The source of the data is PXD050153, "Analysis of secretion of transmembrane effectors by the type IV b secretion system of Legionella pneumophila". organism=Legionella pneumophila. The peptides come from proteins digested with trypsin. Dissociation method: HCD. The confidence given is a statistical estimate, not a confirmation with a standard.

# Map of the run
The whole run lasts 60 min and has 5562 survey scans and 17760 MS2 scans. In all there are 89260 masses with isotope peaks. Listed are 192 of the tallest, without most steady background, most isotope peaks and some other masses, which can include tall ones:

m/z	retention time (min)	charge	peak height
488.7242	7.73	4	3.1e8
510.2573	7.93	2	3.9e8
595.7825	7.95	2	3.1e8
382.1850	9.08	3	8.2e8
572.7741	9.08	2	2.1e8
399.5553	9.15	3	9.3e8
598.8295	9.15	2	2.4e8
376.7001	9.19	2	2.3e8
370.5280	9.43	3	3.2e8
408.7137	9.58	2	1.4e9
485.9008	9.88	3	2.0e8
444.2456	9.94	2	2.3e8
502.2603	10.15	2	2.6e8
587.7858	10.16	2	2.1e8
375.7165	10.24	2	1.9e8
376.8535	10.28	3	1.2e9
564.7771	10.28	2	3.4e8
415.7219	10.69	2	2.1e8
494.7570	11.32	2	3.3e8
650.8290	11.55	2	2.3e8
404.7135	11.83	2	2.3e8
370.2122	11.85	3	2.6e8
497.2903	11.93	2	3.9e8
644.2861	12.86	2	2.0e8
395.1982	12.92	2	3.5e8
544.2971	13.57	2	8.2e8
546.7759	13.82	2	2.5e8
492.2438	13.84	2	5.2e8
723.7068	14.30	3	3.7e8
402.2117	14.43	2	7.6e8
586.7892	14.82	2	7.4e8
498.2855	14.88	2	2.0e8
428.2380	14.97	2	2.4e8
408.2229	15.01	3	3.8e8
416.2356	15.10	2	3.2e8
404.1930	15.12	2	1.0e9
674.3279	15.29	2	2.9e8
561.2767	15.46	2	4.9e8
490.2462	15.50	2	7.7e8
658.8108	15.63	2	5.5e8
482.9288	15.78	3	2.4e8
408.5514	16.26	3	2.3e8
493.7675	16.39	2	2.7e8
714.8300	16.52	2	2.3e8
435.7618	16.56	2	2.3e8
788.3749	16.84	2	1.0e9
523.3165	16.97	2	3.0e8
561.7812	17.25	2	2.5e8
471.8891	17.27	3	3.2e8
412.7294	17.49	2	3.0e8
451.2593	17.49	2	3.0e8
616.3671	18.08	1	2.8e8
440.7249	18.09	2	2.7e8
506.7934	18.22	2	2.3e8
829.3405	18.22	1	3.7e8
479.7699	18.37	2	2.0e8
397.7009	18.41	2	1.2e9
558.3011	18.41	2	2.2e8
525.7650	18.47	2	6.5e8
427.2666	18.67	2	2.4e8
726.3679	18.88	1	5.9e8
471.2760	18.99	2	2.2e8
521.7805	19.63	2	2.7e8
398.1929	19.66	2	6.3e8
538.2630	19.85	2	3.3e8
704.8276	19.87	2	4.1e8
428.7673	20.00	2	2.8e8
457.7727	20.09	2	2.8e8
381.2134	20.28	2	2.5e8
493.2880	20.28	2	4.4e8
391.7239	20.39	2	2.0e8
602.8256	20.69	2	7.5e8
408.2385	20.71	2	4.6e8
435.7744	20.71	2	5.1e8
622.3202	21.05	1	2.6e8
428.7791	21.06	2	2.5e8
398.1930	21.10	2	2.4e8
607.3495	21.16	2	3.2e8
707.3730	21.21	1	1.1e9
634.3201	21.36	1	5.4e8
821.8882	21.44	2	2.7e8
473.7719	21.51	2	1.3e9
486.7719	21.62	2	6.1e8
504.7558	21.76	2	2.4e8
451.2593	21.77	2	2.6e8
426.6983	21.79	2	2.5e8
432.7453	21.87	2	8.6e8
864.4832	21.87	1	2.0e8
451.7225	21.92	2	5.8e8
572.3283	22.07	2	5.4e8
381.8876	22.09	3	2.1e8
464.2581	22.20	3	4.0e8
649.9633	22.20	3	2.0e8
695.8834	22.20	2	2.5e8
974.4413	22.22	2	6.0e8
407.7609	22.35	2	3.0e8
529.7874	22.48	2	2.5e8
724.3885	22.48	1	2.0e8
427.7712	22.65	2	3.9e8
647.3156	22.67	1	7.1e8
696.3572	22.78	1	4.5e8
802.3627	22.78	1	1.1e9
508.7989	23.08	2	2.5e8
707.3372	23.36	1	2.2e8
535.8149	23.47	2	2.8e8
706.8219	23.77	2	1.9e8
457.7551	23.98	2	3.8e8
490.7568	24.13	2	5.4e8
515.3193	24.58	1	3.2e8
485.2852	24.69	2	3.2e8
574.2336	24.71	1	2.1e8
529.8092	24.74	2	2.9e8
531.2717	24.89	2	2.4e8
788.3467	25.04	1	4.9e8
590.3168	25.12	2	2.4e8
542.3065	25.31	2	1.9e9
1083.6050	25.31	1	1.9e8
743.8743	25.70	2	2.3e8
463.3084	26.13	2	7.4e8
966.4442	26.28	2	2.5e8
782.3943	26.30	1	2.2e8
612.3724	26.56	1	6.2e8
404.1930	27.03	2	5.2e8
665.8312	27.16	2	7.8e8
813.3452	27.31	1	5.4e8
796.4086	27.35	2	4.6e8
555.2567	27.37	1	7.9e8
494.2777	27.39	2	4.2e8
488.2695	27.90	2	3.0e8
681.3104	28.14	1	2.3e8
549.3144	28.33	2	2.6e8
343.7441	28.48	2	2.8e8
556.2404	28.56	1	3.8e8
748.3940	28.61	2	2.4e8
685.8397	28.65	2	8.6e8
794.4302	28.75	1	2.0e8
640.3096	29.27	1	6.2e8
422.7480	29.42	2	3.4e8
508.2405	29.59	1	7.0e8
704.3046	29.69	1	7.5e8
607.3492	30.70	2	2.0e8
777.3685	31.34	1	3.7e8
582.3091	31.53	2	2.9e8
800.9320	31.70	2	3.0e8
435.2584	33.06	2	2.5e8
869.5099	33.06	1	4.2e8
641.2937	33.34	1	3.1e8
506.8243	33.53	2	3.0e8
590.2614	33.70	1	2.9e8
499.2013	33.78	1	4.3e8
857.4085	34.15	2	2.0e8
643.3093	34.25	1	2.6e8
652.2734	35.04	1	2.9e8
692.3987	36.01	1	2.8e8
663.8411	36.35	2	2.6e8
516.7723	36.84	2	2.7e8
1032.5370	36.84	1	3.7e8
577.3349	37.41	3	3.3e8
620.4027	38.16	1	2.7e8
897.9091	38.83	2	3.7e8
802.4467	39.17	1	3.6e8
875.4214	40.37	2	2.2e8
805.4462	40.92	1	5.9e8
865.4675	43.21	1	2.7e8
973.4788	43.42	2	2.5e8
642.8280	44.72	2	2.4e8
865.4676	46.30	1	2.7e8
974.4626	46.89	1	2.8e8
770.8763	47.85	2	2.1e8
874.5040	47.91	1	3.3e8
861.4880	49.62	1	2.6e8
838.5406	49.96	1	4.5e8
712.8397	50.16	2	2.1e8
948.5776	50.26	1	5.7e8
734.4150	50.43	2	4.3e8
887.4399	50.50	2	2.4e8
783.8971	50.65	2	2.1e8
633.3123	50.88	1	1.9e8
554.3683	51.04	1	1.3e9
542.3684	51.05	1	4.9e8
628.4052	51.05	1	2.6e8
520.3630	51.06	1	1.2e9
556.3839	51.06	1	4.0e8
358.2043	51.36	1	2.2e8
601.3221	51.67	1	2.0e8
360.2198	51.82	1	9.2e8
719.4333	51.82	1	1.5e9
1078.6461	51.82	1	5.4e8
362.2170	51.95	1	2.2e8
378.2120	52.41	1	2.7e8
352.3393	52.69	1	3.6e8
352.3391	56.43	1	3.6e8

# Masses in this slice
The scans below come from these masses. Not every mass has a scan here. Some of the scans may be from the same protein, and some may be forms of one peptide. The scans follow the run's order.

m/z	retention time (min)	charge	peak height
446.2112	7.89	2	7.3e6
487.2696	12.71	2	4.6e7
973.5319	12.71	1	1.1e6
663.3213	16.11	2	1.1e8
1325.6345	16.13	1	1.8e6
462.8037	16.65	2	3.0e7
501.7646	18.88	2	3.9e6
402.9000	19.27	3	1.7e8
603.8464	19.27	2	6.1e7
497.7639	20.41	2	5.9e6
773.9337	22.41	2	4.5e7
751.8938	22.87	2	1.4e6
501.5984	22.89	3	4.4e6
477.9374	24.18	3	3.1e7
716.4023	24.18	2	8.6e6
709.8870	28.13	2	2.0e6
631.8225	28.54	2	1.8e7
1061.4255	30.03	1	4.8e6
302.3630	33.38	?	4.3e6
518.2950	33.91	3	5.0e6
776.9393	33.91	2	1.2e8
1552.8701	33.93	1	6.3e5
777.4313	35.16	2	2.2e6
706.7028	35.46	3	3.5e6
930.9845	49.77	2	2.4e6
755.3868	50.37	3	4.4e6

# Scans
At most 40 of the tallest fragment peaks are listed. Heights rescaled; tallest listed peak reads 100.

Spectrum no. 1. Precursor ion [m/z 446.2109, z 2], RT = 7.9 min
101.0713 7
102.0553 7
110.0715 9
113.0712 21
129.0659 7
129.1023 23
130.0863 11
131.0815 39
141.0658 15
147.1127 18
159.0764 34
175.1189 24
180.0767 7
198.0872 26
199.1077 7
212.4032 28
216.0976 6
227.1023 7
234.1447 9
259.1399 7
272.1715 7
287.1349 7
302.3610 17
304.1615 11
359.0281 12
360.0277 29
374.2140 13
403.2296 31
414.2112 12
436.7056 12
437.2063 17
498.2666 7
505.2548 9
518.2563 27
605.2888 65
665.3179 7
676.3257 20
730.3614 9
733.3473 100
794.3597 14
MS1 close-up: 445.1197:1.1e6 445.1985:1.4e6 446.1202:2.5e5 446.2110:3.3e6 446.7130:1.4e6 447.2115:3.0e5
Ion assignments: y1 at 175.12; y2 at 304.16; y3 at 403.23; y4 at 518.26; y5 at 605.29; y6 at 676.33; y7 at 733.35; b2 at 159.08; b3 at 216.10; b4 at 287.13; b2-H2O at 141.07; b3-H2O at 198.09; a2 at 131.08; a4 at 259.14; prec-H2O(2+) at 437.21; GA-CO internal at 101.07; GA internal at 129.07; Imm-E at 102.06
Sequence: GTGASDVER
Assignment confidence: 0.99

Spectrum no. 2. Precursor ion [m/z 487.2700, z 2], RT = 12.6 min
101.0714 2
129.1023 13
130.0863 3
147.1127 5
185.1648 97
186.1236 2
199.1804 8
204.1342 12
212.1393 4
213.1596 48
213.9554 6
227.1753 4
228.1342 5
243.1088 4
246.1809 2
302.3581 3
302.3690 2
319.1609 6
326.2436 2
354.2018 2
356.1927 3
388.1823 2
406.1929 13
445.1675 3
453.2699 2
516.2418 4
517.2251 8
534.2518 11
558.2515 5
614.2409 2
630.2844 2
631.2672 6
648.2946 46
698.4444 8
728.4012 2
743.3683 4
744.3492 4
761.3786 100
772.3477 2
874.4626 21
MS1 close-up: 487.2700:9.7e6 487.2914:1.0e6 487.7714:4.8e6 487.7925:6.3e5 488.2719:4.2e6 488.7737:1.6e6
Ion assignments: y1 at 147.11; y2 at 204.13; y3 at 319.16; y4 at 406.19; y5 at 534.25; y6 at 648.29; y7 at 761.38; y8 at 874.46; b2 at 213.16; b3 at 326.24; y1-H2O at 129.10; y1-NH3 at 130.09; y2-H2O at 186.12; y4-H2O at 388.18; y5-H2O at 516.24; y5-NH3 at 517.23; y6-H2O at 630.28; y6-NH3 at 631.27; y7-H2O at 743.37; y7-NH3 at 744.35; a2 at 185.16; LL-CO internal at 199.18; LL internal at 227.18; LN internal at 228.13; NQ internal at 243.11; LNQ internal at 356.19; NQSD internal at 445.17; Imm-Q at 101.07
Sequence: VLLNQSDGK
Assignment confidence: 0.99

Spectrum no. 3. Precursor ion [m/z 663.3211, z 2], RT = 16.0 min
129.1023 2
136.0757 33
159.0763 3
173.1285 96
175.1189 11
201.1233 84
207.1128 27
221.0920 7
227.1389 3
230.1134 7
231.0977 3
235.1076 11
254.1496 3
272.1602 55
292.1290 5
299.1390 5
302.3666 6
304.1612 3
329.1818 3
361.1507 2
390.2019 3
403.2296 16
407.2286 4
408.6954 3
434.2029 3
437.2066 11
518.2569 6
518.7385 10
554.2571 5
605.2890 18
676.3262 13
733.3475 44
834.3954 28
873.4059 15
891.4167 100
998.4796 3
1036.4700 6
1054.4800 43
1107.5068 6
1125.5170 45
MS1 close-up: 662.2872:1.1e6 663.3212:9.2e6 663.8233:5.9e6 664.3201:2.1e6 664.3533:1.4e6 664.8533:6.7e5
Relative to scan 1, the neutral mass is about 434.22 Da heavier. Recurring here: that scan's y1, y2, y3, y4, y5, y6 and y7.
Ion assignments: y1 at 175.12; y2 at 304.16; y3 at 403.23; y4 at 518.26; y5 at 605.29; y6 at 676.33; y7 at 733.35; y8 at 834.40; y9 at 891.42; y10 at 1054.48; y11 at 1125.52; b2 at 201.12; b3 at 272.16; y8-H2O(2+) at 408.70; y9-H2O at 873.41; y9-H2O(2+) at 437.21; y10-H2O at 1036.47; y10-H2O(2+) at 518.74; y11-H2O at 1107.51; y11-H2O(2+) at 554.26; b3-H2O at 254.15; a2 at 173.13; GT internal at 159.08; AY-CO internal at 207.11; YG internal at 221.09; TGA internal at 230.11; AY internal at 235.11; AYG internal at 292.13; Imm-Y at 136.08
Sequence: SIAYGTGASDVER
Assignment confidence: 0.99

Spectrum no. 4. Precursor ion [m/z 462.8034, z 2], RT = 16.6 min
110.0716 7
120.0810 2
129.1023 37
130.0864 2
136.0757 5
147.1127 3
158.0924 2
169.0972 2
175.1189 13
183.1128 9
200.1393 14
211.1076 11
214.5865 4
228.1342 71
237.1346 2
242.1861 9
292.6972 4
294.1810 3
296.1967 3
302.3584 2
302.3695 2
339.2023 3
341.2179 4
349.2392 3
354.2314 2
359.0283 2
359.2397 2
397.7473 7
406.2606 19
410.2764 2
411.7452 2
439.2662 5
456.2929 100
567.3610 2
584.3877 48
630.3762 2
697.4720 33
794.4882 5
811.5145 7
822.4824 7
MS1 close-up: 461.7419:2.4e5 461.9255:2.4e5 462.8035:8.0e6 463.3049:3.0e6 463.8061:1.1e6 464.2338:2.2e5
Ion assignments: y1 at 175.12; y3 at 359.24; y4 at 456.29; y5 at 584.39; y5(2+) at 292.70; y6 at 697.47; y6(2+) at 349.24; y7 at 811.51; y7(2+) at 406.26; b2 at 228.13; b3 at 341.22; y1-NH3 at 158.09; y4-NH3 at 439.27; y5-NH3 at 567.36; y7-NH3 at 794.49; y7-NH3(2+) at 397.75; b2-NH3 at 211.11; a2 at 200.14; PA internal at 169.10; IK internal at 242.19; IKPA internal at 410.28
Sequence: LNIKPAIR
Assignment confidence: 0.99

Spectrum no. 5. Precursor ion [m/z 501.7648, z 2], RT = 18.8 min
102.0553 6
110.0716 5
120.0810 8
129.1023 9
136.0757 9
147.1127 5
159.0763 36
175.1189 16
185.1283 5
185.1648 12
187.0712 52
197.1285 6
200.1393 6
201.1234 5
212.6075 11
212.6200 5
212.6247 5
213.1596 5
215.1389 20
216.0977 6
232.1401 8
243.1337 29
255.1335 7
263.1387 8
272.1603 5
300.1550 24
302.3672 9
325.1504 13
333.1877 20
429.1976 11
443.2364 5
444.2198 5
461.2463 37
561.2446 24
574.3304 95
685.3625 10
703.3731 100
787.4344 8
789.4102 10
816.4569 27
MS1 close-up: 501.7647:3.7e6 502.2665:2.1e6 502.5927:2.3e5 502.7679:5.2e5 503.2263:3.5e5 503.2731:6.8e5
Ion assignments: y1 at 175.12; y2 at 232.14; y3 at 333.19; y4 at 461.25; y5 at 574.33; y6 at 703.37; y7 at 816.46; b2 at 187.07; b3 at 300.16; b4 at 429.20; y4-H2O at 443.24; y4-NH3 at 444.22; y6-H2O at 685.36; a2 at 159.08; a3 at 272.16; AL internal at 185.13; LE-CO internal at 215.14; LE internal at 243.13; Imm-E at 102.06
Sequence: DALELQTGR
Assignment confidence: 0.99

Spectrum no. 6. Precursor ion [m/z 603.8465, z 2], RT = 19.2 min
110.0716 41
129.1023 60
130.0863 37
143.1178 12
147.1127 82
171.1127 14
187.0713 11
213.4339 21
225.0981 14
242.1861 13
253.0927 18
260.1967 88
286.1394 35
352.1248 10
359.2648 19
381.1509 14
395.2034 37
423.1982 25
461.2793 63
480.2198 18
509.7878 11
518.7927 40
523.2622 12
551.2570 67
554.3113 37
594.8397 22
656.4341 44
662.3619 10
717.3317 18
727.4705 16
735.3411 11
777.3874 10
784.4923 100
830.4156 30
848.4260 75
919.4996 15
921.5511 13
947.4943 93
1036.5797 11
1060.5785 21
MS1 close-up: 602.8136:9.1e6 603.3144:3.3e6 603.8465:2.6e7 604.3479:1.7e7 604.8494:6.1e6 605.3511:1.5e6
Ion assignments: y1 at 147.11; y2 at 260.20; y3 at 359.26; y6 at 656.43; y7 at 727.47; y8 at 784.49; y9 at 921.55; y9(2+) at 461.28; y10 at 1036.58; y10(2+) at 518.79; y11(2+) at 554.31; b2 at 171.11; b3 at 286.14; b4 at 423.20; b5 at 480.22; b6 at 551.26; b8 at 735.34; b9 at 848.43; b10 at 947.49; b11 at 1060.58; y1-H2O at 129.10; y1-NH3 at 130.09; y2-H2O at 242.19; y10-H2O(2+) at 509.79; b8-H2O at 717.33; b9-H2O at 830.42; a2 at 143.12; a4 at 395.20; a6 at 523.26; a10 at 919.50; prec-H2O(2+) at 594.84; AD internal at 187.07; DH-CO internal at 225.10; DH internal at 253.09; ADHG internal at 381.15; Imm-H at 110.07
Sequence: VADHGAPSLVLK
Assignment confidence: 0.99

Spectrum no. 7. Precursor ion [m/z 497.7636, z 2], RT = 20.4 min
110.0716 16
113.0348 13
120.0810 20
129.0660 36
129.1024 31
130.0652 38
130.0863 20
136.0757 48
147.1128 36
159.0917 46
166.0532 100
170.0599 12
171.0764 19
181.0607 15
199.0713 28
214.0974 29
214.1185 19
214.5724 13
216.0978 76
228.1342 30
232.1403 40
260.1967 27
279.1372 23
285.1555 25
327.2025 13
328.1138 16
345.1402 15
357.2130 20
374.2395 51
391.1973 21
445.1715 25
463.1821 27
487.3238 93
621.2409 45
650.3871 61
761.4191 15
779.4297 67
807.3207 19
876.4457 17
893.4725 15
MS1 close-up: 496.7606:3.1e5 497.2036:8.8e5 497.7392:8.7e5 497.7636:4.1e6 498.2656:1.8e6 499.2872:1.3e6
Ion assignments: y1 at 147.11; y2 at 260.20; y3 at 374.24; y4 at 487.32; y5 at 650.39; y6 at 779.43; y7 at 893.47; b2 at 216.10; b3 at 345.14; y1-H2O at 129.10; y1-NH3 at 130.09; y3-NH3 at 357.21; y6-H2O at 761.42; y7-NH3 at 876.45; b2-NH3 at 199.07; b3-NH3 at 328.11; LN internal at 228.13; YLN internal at 391.20; Imm-Y at 136.08
Sequence: TNEYLNIK
Assignment confidence: 0.99

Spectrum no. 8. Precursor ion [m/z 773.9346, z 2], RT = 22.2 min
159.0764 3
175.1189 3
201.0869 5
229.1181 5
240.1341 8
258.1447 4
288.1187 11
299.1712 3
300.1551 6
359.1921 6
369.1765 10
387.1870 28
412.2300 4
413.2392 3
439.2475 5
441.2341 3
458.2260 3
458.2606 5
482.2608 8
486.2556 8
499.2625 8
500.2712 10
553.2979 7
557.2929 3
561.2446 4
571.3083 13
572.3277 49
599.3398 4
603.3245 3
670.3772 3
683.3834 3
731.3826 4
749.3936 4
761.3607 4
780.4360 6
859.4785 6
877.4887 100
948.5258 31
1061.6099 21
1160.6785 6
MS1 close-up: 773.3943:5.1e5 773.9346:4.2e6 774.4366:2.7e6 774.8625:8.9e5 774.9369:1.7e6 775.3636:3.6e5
Ion assignments: y3 at 412.23; y4 at 499.26; y6 at 683.38; y7 at 780.44; y8 at 877.49; y8(2+) at 439.25; y9 at 948.53; y10 at 1061.61; y11 at 1160.68; b3 at 258.14; b4 at 387.19; b5 at 486.26; b6 at 599.34; b7 at 670.38; y8-H2O at 859.48; y11-NH3(2+) at 572.33; b3-H2O at 240.13; b4-H2O at 369.18; a4 at 359.19; a5 at 458.26; SA internal at 159.08; AE internal at 201.09; EV internal at 229.12; SAE internal at 288.12; AEV internal at 300.16; AEVL internal at 413.24; PPAISH internal at 603.32
Sequence: VSAEVLAPPAISHQK
Assignment confidence: 0.60
Other candidates: VSAEVLAPPALSHQK (prob. 0.35)

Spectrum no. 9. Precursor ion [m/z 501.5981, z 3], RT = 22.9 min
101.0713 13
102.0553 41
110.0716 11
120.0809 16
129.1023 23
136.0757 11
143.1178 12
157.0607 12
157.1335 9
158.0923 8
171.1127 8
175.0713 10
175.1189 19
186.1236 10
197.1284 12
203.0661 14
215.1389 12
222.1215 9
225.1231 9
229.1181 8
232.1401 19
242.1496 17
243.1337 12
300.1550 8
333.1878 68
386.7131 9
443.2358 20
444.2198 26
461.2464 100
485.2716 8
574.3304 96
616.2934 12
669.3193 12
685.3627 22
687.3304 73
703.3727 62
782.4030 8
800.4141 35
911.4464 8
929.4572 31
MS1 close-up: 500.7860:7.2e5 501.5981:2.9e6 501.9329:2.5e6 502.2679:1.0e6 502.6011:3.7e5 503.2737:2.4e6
Compared with scan 5, this peptide measures about 500.26 Da heavier. Recurring here: that scan's y1, y2, y3, y4, y5 and y6. Moved by the same mass: scan 5's b2 to 687.33 (b7 here), b3 to 800.41 (b8 here), b4 to 929.46 (b9 here).
Ion assignments: y1 at 175.12; y2 at 232.14; y3 at 333.19; y4 at 461.25; y5 at 574.33; y6 at 703.37; b2 at 203.07; b6 at 616.29; b7 at 687.33; b8 at 800.41; b9 at 929.46; y1-NH3 at 158.09; y4-H2O at 443.24; y4-NH3 at 444.22; y4-H2O(2+) at 222.12; y6-H2O at 685.36; b7-H2O at 669.32; b8-H2O at 782.40; b9-H2O at 911.45; a2 at 175.07; GK internal at 186.12; LE-CO internal at 215.14; LE-H2O internal at 225.12; LD internal at 229.12; LQ internal at 242.15; LE internal at 243.13; LDA internal at 300.16; Imm-Q at 101.07; Imm-E at 102.06
Sequence: SDGKLDALELQTGR
Assignment confidence: 0.99

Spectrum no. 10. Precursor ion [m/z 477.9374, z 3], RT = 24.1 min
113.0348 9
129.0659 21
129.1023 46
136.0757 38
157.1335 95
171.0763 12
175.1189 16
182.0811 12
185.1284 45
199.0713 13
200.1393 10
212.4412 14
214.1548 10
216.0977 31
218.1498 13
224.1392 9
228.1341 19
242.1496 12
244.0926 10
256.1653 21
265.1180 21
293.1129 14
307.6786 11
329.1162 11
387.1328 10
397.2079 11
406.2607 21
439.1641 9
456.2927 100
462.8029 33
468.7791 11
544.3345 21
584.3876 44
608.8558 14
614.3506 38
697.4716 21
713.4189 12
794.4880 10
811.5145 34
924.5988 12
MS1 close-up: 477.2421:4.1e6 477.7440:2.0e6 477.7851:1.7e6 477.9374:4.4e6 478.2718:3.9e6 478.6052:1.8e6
Against scan 7, the neutral mass is about 437.28 Da heavier. The peaks in common include that scan's b2. Shifted by that mass: that scan's y1 to 584.39 (y5 here), y2 to 697.47 (y6 here), y3 to 811.51 (y7 here), y4 to 924.60 (y8 here).
Ion assignments: y1 at 175.12; y4 at 456.29; y5 at 584.39; y6 at 697.47; y7 at 811.51; y7(2+) at 406.26; y8 at 924.60; y8(2+) at 462.80; y9(2+) at 544.33; y10(2+) at 608.86; b2 at 216.10; y7-NH3 at 794.49; b2-NH3 at 199.07; AI-CO internal at 157.13; AI internal at 185.13; LN-CO internal at 200.14; LN internal at 228.13; NE internal at 244.09; EY-CO internal at 265.12; EY internal at 293.11; Imm-Y at 136.08
Sequence: TNEYLNIKPAIR
Assignment confidence: 0.99

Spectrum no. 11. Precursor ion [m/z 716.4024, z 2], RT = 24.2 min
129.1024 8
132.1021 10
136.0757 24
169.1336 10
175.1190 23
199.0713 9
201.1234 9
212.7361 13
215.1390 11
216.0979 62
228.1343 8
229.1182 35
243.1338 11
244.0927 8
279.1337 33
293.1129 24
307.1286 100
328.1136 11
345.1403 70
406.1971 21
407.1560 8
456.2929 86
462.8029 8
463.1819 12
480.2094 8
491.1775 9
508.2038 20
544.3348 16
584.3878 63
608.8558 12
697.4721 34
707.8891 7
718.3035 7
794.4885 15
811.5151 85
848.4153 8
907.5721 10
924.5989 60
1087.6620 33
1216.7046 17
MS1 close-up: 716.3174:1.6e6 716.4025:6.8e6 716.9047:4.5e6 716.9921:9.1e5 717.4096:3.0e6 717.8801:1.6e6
The same neutral mass as scan 10, at another charge and at about the same time. Shared peaks include that scan's y4, y5, y6, y7, y8, y8(2+), y9(2+) and y10(2+).
Ion assignments: y1 at 175.12; y4 at 456.29; y5 at 584.39; y6 at 697.47; y7 at 811.52; y8 at 924.60; y8(2+) at 462.80; y9 at 1087.66; y9(2+) at 544.33; y10 at 1216.70; y10(2+) at 608.86; b2 at 216.10; b3 at 345.14; b4 at 508.20; b7 at 848.42; y7-NH3 at 794.49; y8-NH3 at 907.57; b2-NH3 at 199.07; b3-NH3 at 328.11; b4-NH3 at 491.18; b6-NH3 at 718.30; a4 at 480.21; prec-NH3(2+) at 707.89; LN internal at 228.13; NE internal at 244.09; EY internal at 293.11; EYL internal at 406.20; NEY internal at 407.16; Imm-Y at 136.08
Sequence: TNEYLNIKPAIR
Assignment confidence: 0.99

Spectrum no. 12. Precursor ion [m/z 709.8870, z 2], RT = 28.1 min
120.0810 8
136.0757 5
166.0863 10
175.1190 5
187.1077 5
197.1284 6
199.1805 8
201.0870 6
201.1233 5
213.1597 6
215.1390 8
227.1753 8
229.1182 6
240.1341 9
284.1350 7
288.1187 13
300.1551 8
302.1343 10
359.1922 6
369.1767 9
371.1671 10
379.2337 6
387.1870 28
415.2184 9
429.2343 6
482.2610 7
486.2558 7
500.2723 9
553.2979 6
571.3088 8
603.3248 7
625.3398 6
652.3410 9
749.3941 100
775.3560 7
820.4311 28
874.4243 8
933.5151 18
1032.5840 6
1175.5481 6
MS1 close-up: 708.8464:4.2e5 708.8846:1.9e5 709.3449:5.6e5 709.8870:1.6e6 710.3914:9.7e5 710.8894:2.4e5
Ion assignments: y2 at 284.14; y3 at 371.17; y6 at 652.34; y7 at 749.39; y8 at 820.43; y9 at 933.52; y10 at 1032.58; b2 at 187.11; b4 at 387.19; b5 at 486.26; b3-H2O at 240.13; b4-H2O at 369.18; a4 at 359.19; AE internal at 201.09; IS internal at 201.12; VL internal at 213.16; EV internal at 229.12; SAE internal at 288.12; AEV internal at 300.16; LAPP internal at 379.23; PPAISH internal at 603.32
Sequence: VSAEVLAPPAISHQ
Assignment confidence: 0.50
Other candidates: VSAEVLAPPALSHQ (prob. 0.50)

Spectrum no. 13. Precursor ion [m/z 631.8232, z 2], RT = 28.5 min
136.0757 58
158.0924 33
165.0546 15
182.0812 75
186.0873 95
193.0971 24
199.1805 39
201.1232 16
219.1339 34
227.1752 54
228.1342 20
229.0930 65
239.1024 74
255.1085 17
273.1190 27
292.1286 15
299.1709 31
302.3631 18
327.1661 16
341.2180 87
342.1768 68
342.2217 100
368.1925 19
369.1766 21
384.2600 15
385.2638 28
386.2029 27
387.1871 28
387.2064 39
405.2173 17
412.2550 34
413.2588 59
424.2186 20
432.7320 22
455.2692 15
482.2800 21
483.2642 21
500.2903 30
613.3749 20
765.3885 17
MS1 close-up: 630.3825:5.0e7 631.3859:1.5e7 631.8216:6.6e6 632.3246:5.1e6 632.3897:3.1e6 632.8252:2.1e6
Ion assignments: y1 at 182.08; y2 at 239.10; b2 at 229.09; b3 at 342.18; y3-H2O at 292.13; b4-NH3 at 424.22; b8-H2O at 765.39; VAAG internal at 299.17; Imm-Y at 136.08
Sequence: NNIVSGPTVAAGY
Assignment confidence: 0.75

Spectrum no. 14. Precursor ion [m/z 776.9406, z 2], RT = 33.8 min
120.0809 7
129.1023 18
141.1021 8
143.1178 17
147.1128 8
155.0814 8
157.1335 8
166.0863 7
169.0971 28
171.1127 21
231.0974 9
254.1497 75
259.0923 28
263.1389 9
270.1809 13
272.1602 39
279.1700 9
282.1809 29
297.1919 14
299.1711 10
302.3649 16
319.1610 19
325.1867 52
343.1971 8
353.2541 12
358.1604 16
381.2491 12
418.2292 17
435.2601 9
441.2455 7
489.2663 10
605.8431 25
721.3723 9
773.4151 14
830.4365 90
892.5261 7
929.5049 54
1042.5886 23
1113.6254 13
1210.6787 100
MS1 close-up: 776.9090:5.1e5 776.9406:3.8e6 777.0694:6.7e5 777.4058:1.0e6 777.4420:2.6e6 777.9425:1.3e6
Ion assignments: y1 at 147.11; y3 at 319.16; y4 at 418.23; y5 at 489.27; y8 at 773.42; y9 at 830.44; y10 at 929.50; y11 at 1042.59; y12 at 1113.63; y13 at 1210.68; y13(2+) at 605.84; b2 at 171.11; b3 at 272.16; b4 at 343.20; y1-H2O at 129.10; b3-H2O at 254.15; b4-H2O at 325.19; a2 at 143.12; AP-CO internal at 141.10; AP internal at 169.10; LVG internal at 270.18; PAL internal at 282.18; NLA internal at 299.17; PALV internal at 381.25
Sequence: GLTAPALVGGNLAVGDK
Assignment confidence: 0.99

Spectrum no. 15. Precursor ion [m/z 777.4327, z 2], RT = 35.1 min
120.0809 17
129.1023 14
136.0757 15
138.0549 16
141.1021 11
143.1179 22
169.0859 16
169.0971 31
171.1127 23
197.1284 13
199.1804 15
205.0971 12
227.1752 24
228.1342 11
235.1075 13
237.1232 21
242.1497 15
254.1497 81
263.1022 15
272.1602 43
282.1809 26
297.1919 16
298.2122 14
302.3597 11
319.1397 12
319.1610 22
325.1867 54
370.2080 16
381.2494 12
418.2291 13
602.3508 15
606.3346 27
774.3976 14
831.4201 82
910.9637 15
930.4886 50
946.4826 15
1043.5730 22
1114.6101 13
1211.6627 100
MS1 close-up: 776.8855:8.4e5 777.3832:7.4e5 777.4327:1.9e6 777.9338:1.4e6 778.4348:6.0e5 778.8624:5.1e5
Relative to scan 14, this peptide measures about 0.98 Da heavier. Shared peaks include scan 14's b2, b3, y3 and y4. Moved by the same mass: that scan's y8 to 774.40, y9 to 831.42, y10 to 930.49, y11 to 1043.57, y12 to 1114.61.
Ion assignments: y3 at 319.16; y4 at 418.23; y6 at 602.35; y8 at 774.40; y9 at 831.42; y10 at 930.49; y11 at 1043.57; y12 at 1114.61; y13 at 1211.66; y13(2+) at 606.33; b2 at 171.11; b3 at 272.16; y1-H2O at 129.10; b3-H2O at 254.15; b4-H2O at 325.19; a2 at 143.12; AP-CO internal at 141.10; AP internal at 169.10; AVG internal at 228.13; PAL internal at 282.18; PALV internal at 381.25
Sequence: GLTAPALVGGN(deam)LAVGDK
Assignment confidence: 0.98

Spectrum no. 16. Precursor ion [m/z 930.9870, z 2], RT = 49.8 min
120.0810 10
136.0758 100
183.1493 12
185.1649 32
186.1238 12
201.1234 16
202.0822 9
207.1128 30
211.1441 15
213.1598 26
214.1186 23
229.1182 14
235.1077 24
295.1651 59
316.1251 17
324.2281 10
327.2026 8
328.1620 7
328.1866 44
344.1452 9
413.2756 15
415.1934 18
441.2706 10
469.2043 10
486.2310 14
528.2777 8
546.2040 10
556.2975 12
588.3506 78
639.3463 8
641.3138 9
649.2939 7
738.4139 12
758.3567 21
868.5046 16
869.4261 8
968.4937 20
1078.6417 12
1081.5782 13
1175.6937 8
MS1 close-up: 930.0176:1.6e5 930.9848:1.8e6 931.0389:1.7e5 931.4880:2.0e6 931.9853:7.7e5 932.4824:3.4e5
Ion assignments: y2 at 295.17; b2 at 213.16; b3 at 328.19; b4 at 441.27; b5 at 556.30; b7 at 758.36; b9 at 968.49; b10 at 1081.58; a2 at 185.16; a4 at 413.28; PI-CO internal at 183.15; NV-CO internal at 186.12; IS internal at 201.12; SN internal at 202.08; AY-CO internal at 207.11; PI internal at 211.14; NV internal at 214.12; DI internal at 229.12; AY internal at 235.11; SNN internal at 316.13; PII internal at 324.23; NNV internal at 328.16; DID internal at 344.15; SNNV internal at 415.19; PIISNN internal at 639.35; Imm-Y at 136.08
Sequence: LVDIDSDPIISNNVAYL
Assignment confidence: 0.99

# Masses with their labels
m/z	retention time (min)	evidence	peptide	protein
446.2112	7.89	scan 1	GTGASDVER	bamB
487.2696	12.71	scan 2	VLLNQSDGK	bamB
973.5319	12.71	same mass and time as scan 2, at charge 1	VLLNQSDGK	bamB
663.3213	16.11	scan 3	SIAYGTGASDVER	bamB
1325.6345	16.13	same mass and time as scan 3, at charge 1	SIAYGTGASDVER	bamB
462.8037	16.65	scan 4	LNIKPAIR	bamB
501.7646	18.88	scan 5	DALELQTGR	bamB
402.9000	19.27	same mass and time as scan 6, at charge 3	VADHGAPSLVLK	bamB
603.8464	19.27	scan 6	VADHGAPSLVLK	bamB
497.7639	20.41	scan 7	TNEYLNIK	bamB
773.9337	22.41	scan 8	VSAEVLAPPAISHQK (I or L uncertain)	bamB
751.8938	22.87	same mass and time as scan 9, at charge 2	SDGKLDALELQTGR	bamB
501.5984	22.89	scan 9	SDGKLDALELQTGR	bamB
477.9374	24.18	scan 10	TNEYLNIKPAIR	bamB
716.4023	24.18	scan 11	TNEYLNIKPAIR	bamB
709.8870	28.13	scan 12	VSAEVLAPPAISHQ (I or L uncertain)	bamB
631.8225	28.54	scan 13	NNIVSGPTVAAGY (uncertain)	bamB, if the peptide is right
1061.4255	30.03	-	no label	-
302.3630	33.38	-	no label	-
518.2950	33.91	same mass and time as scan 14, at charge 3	GLTAPALVGGNLAVGDK	bamB
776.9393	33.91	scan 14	GLTAPALVGGNLAVGDK	bamB
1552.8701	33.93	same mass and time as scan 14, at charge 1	GLTAPALVGGNLAVGDK	bamB
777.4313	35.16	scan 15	GLTAPALVGGN(deam)LAVGDK	bamB
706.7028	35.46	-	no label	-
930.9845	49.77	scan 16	LVDIDSDPIISNNVAYL	bamB
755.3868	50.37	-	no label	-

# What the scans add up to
- Scans 1, 2, 3, 4, 5, 6, 7, 8, 9, 10, 11, 12, 14, 15 and 16: 13 peptides of Outer membrane protein assembly factor BamB (bamB, Q5X521). These scans cover residues 59-70, 124-132, 139-153, 176-187, 204-217, 223-252 and 318-334 of its 384 residues. Scan 13 may belong here too.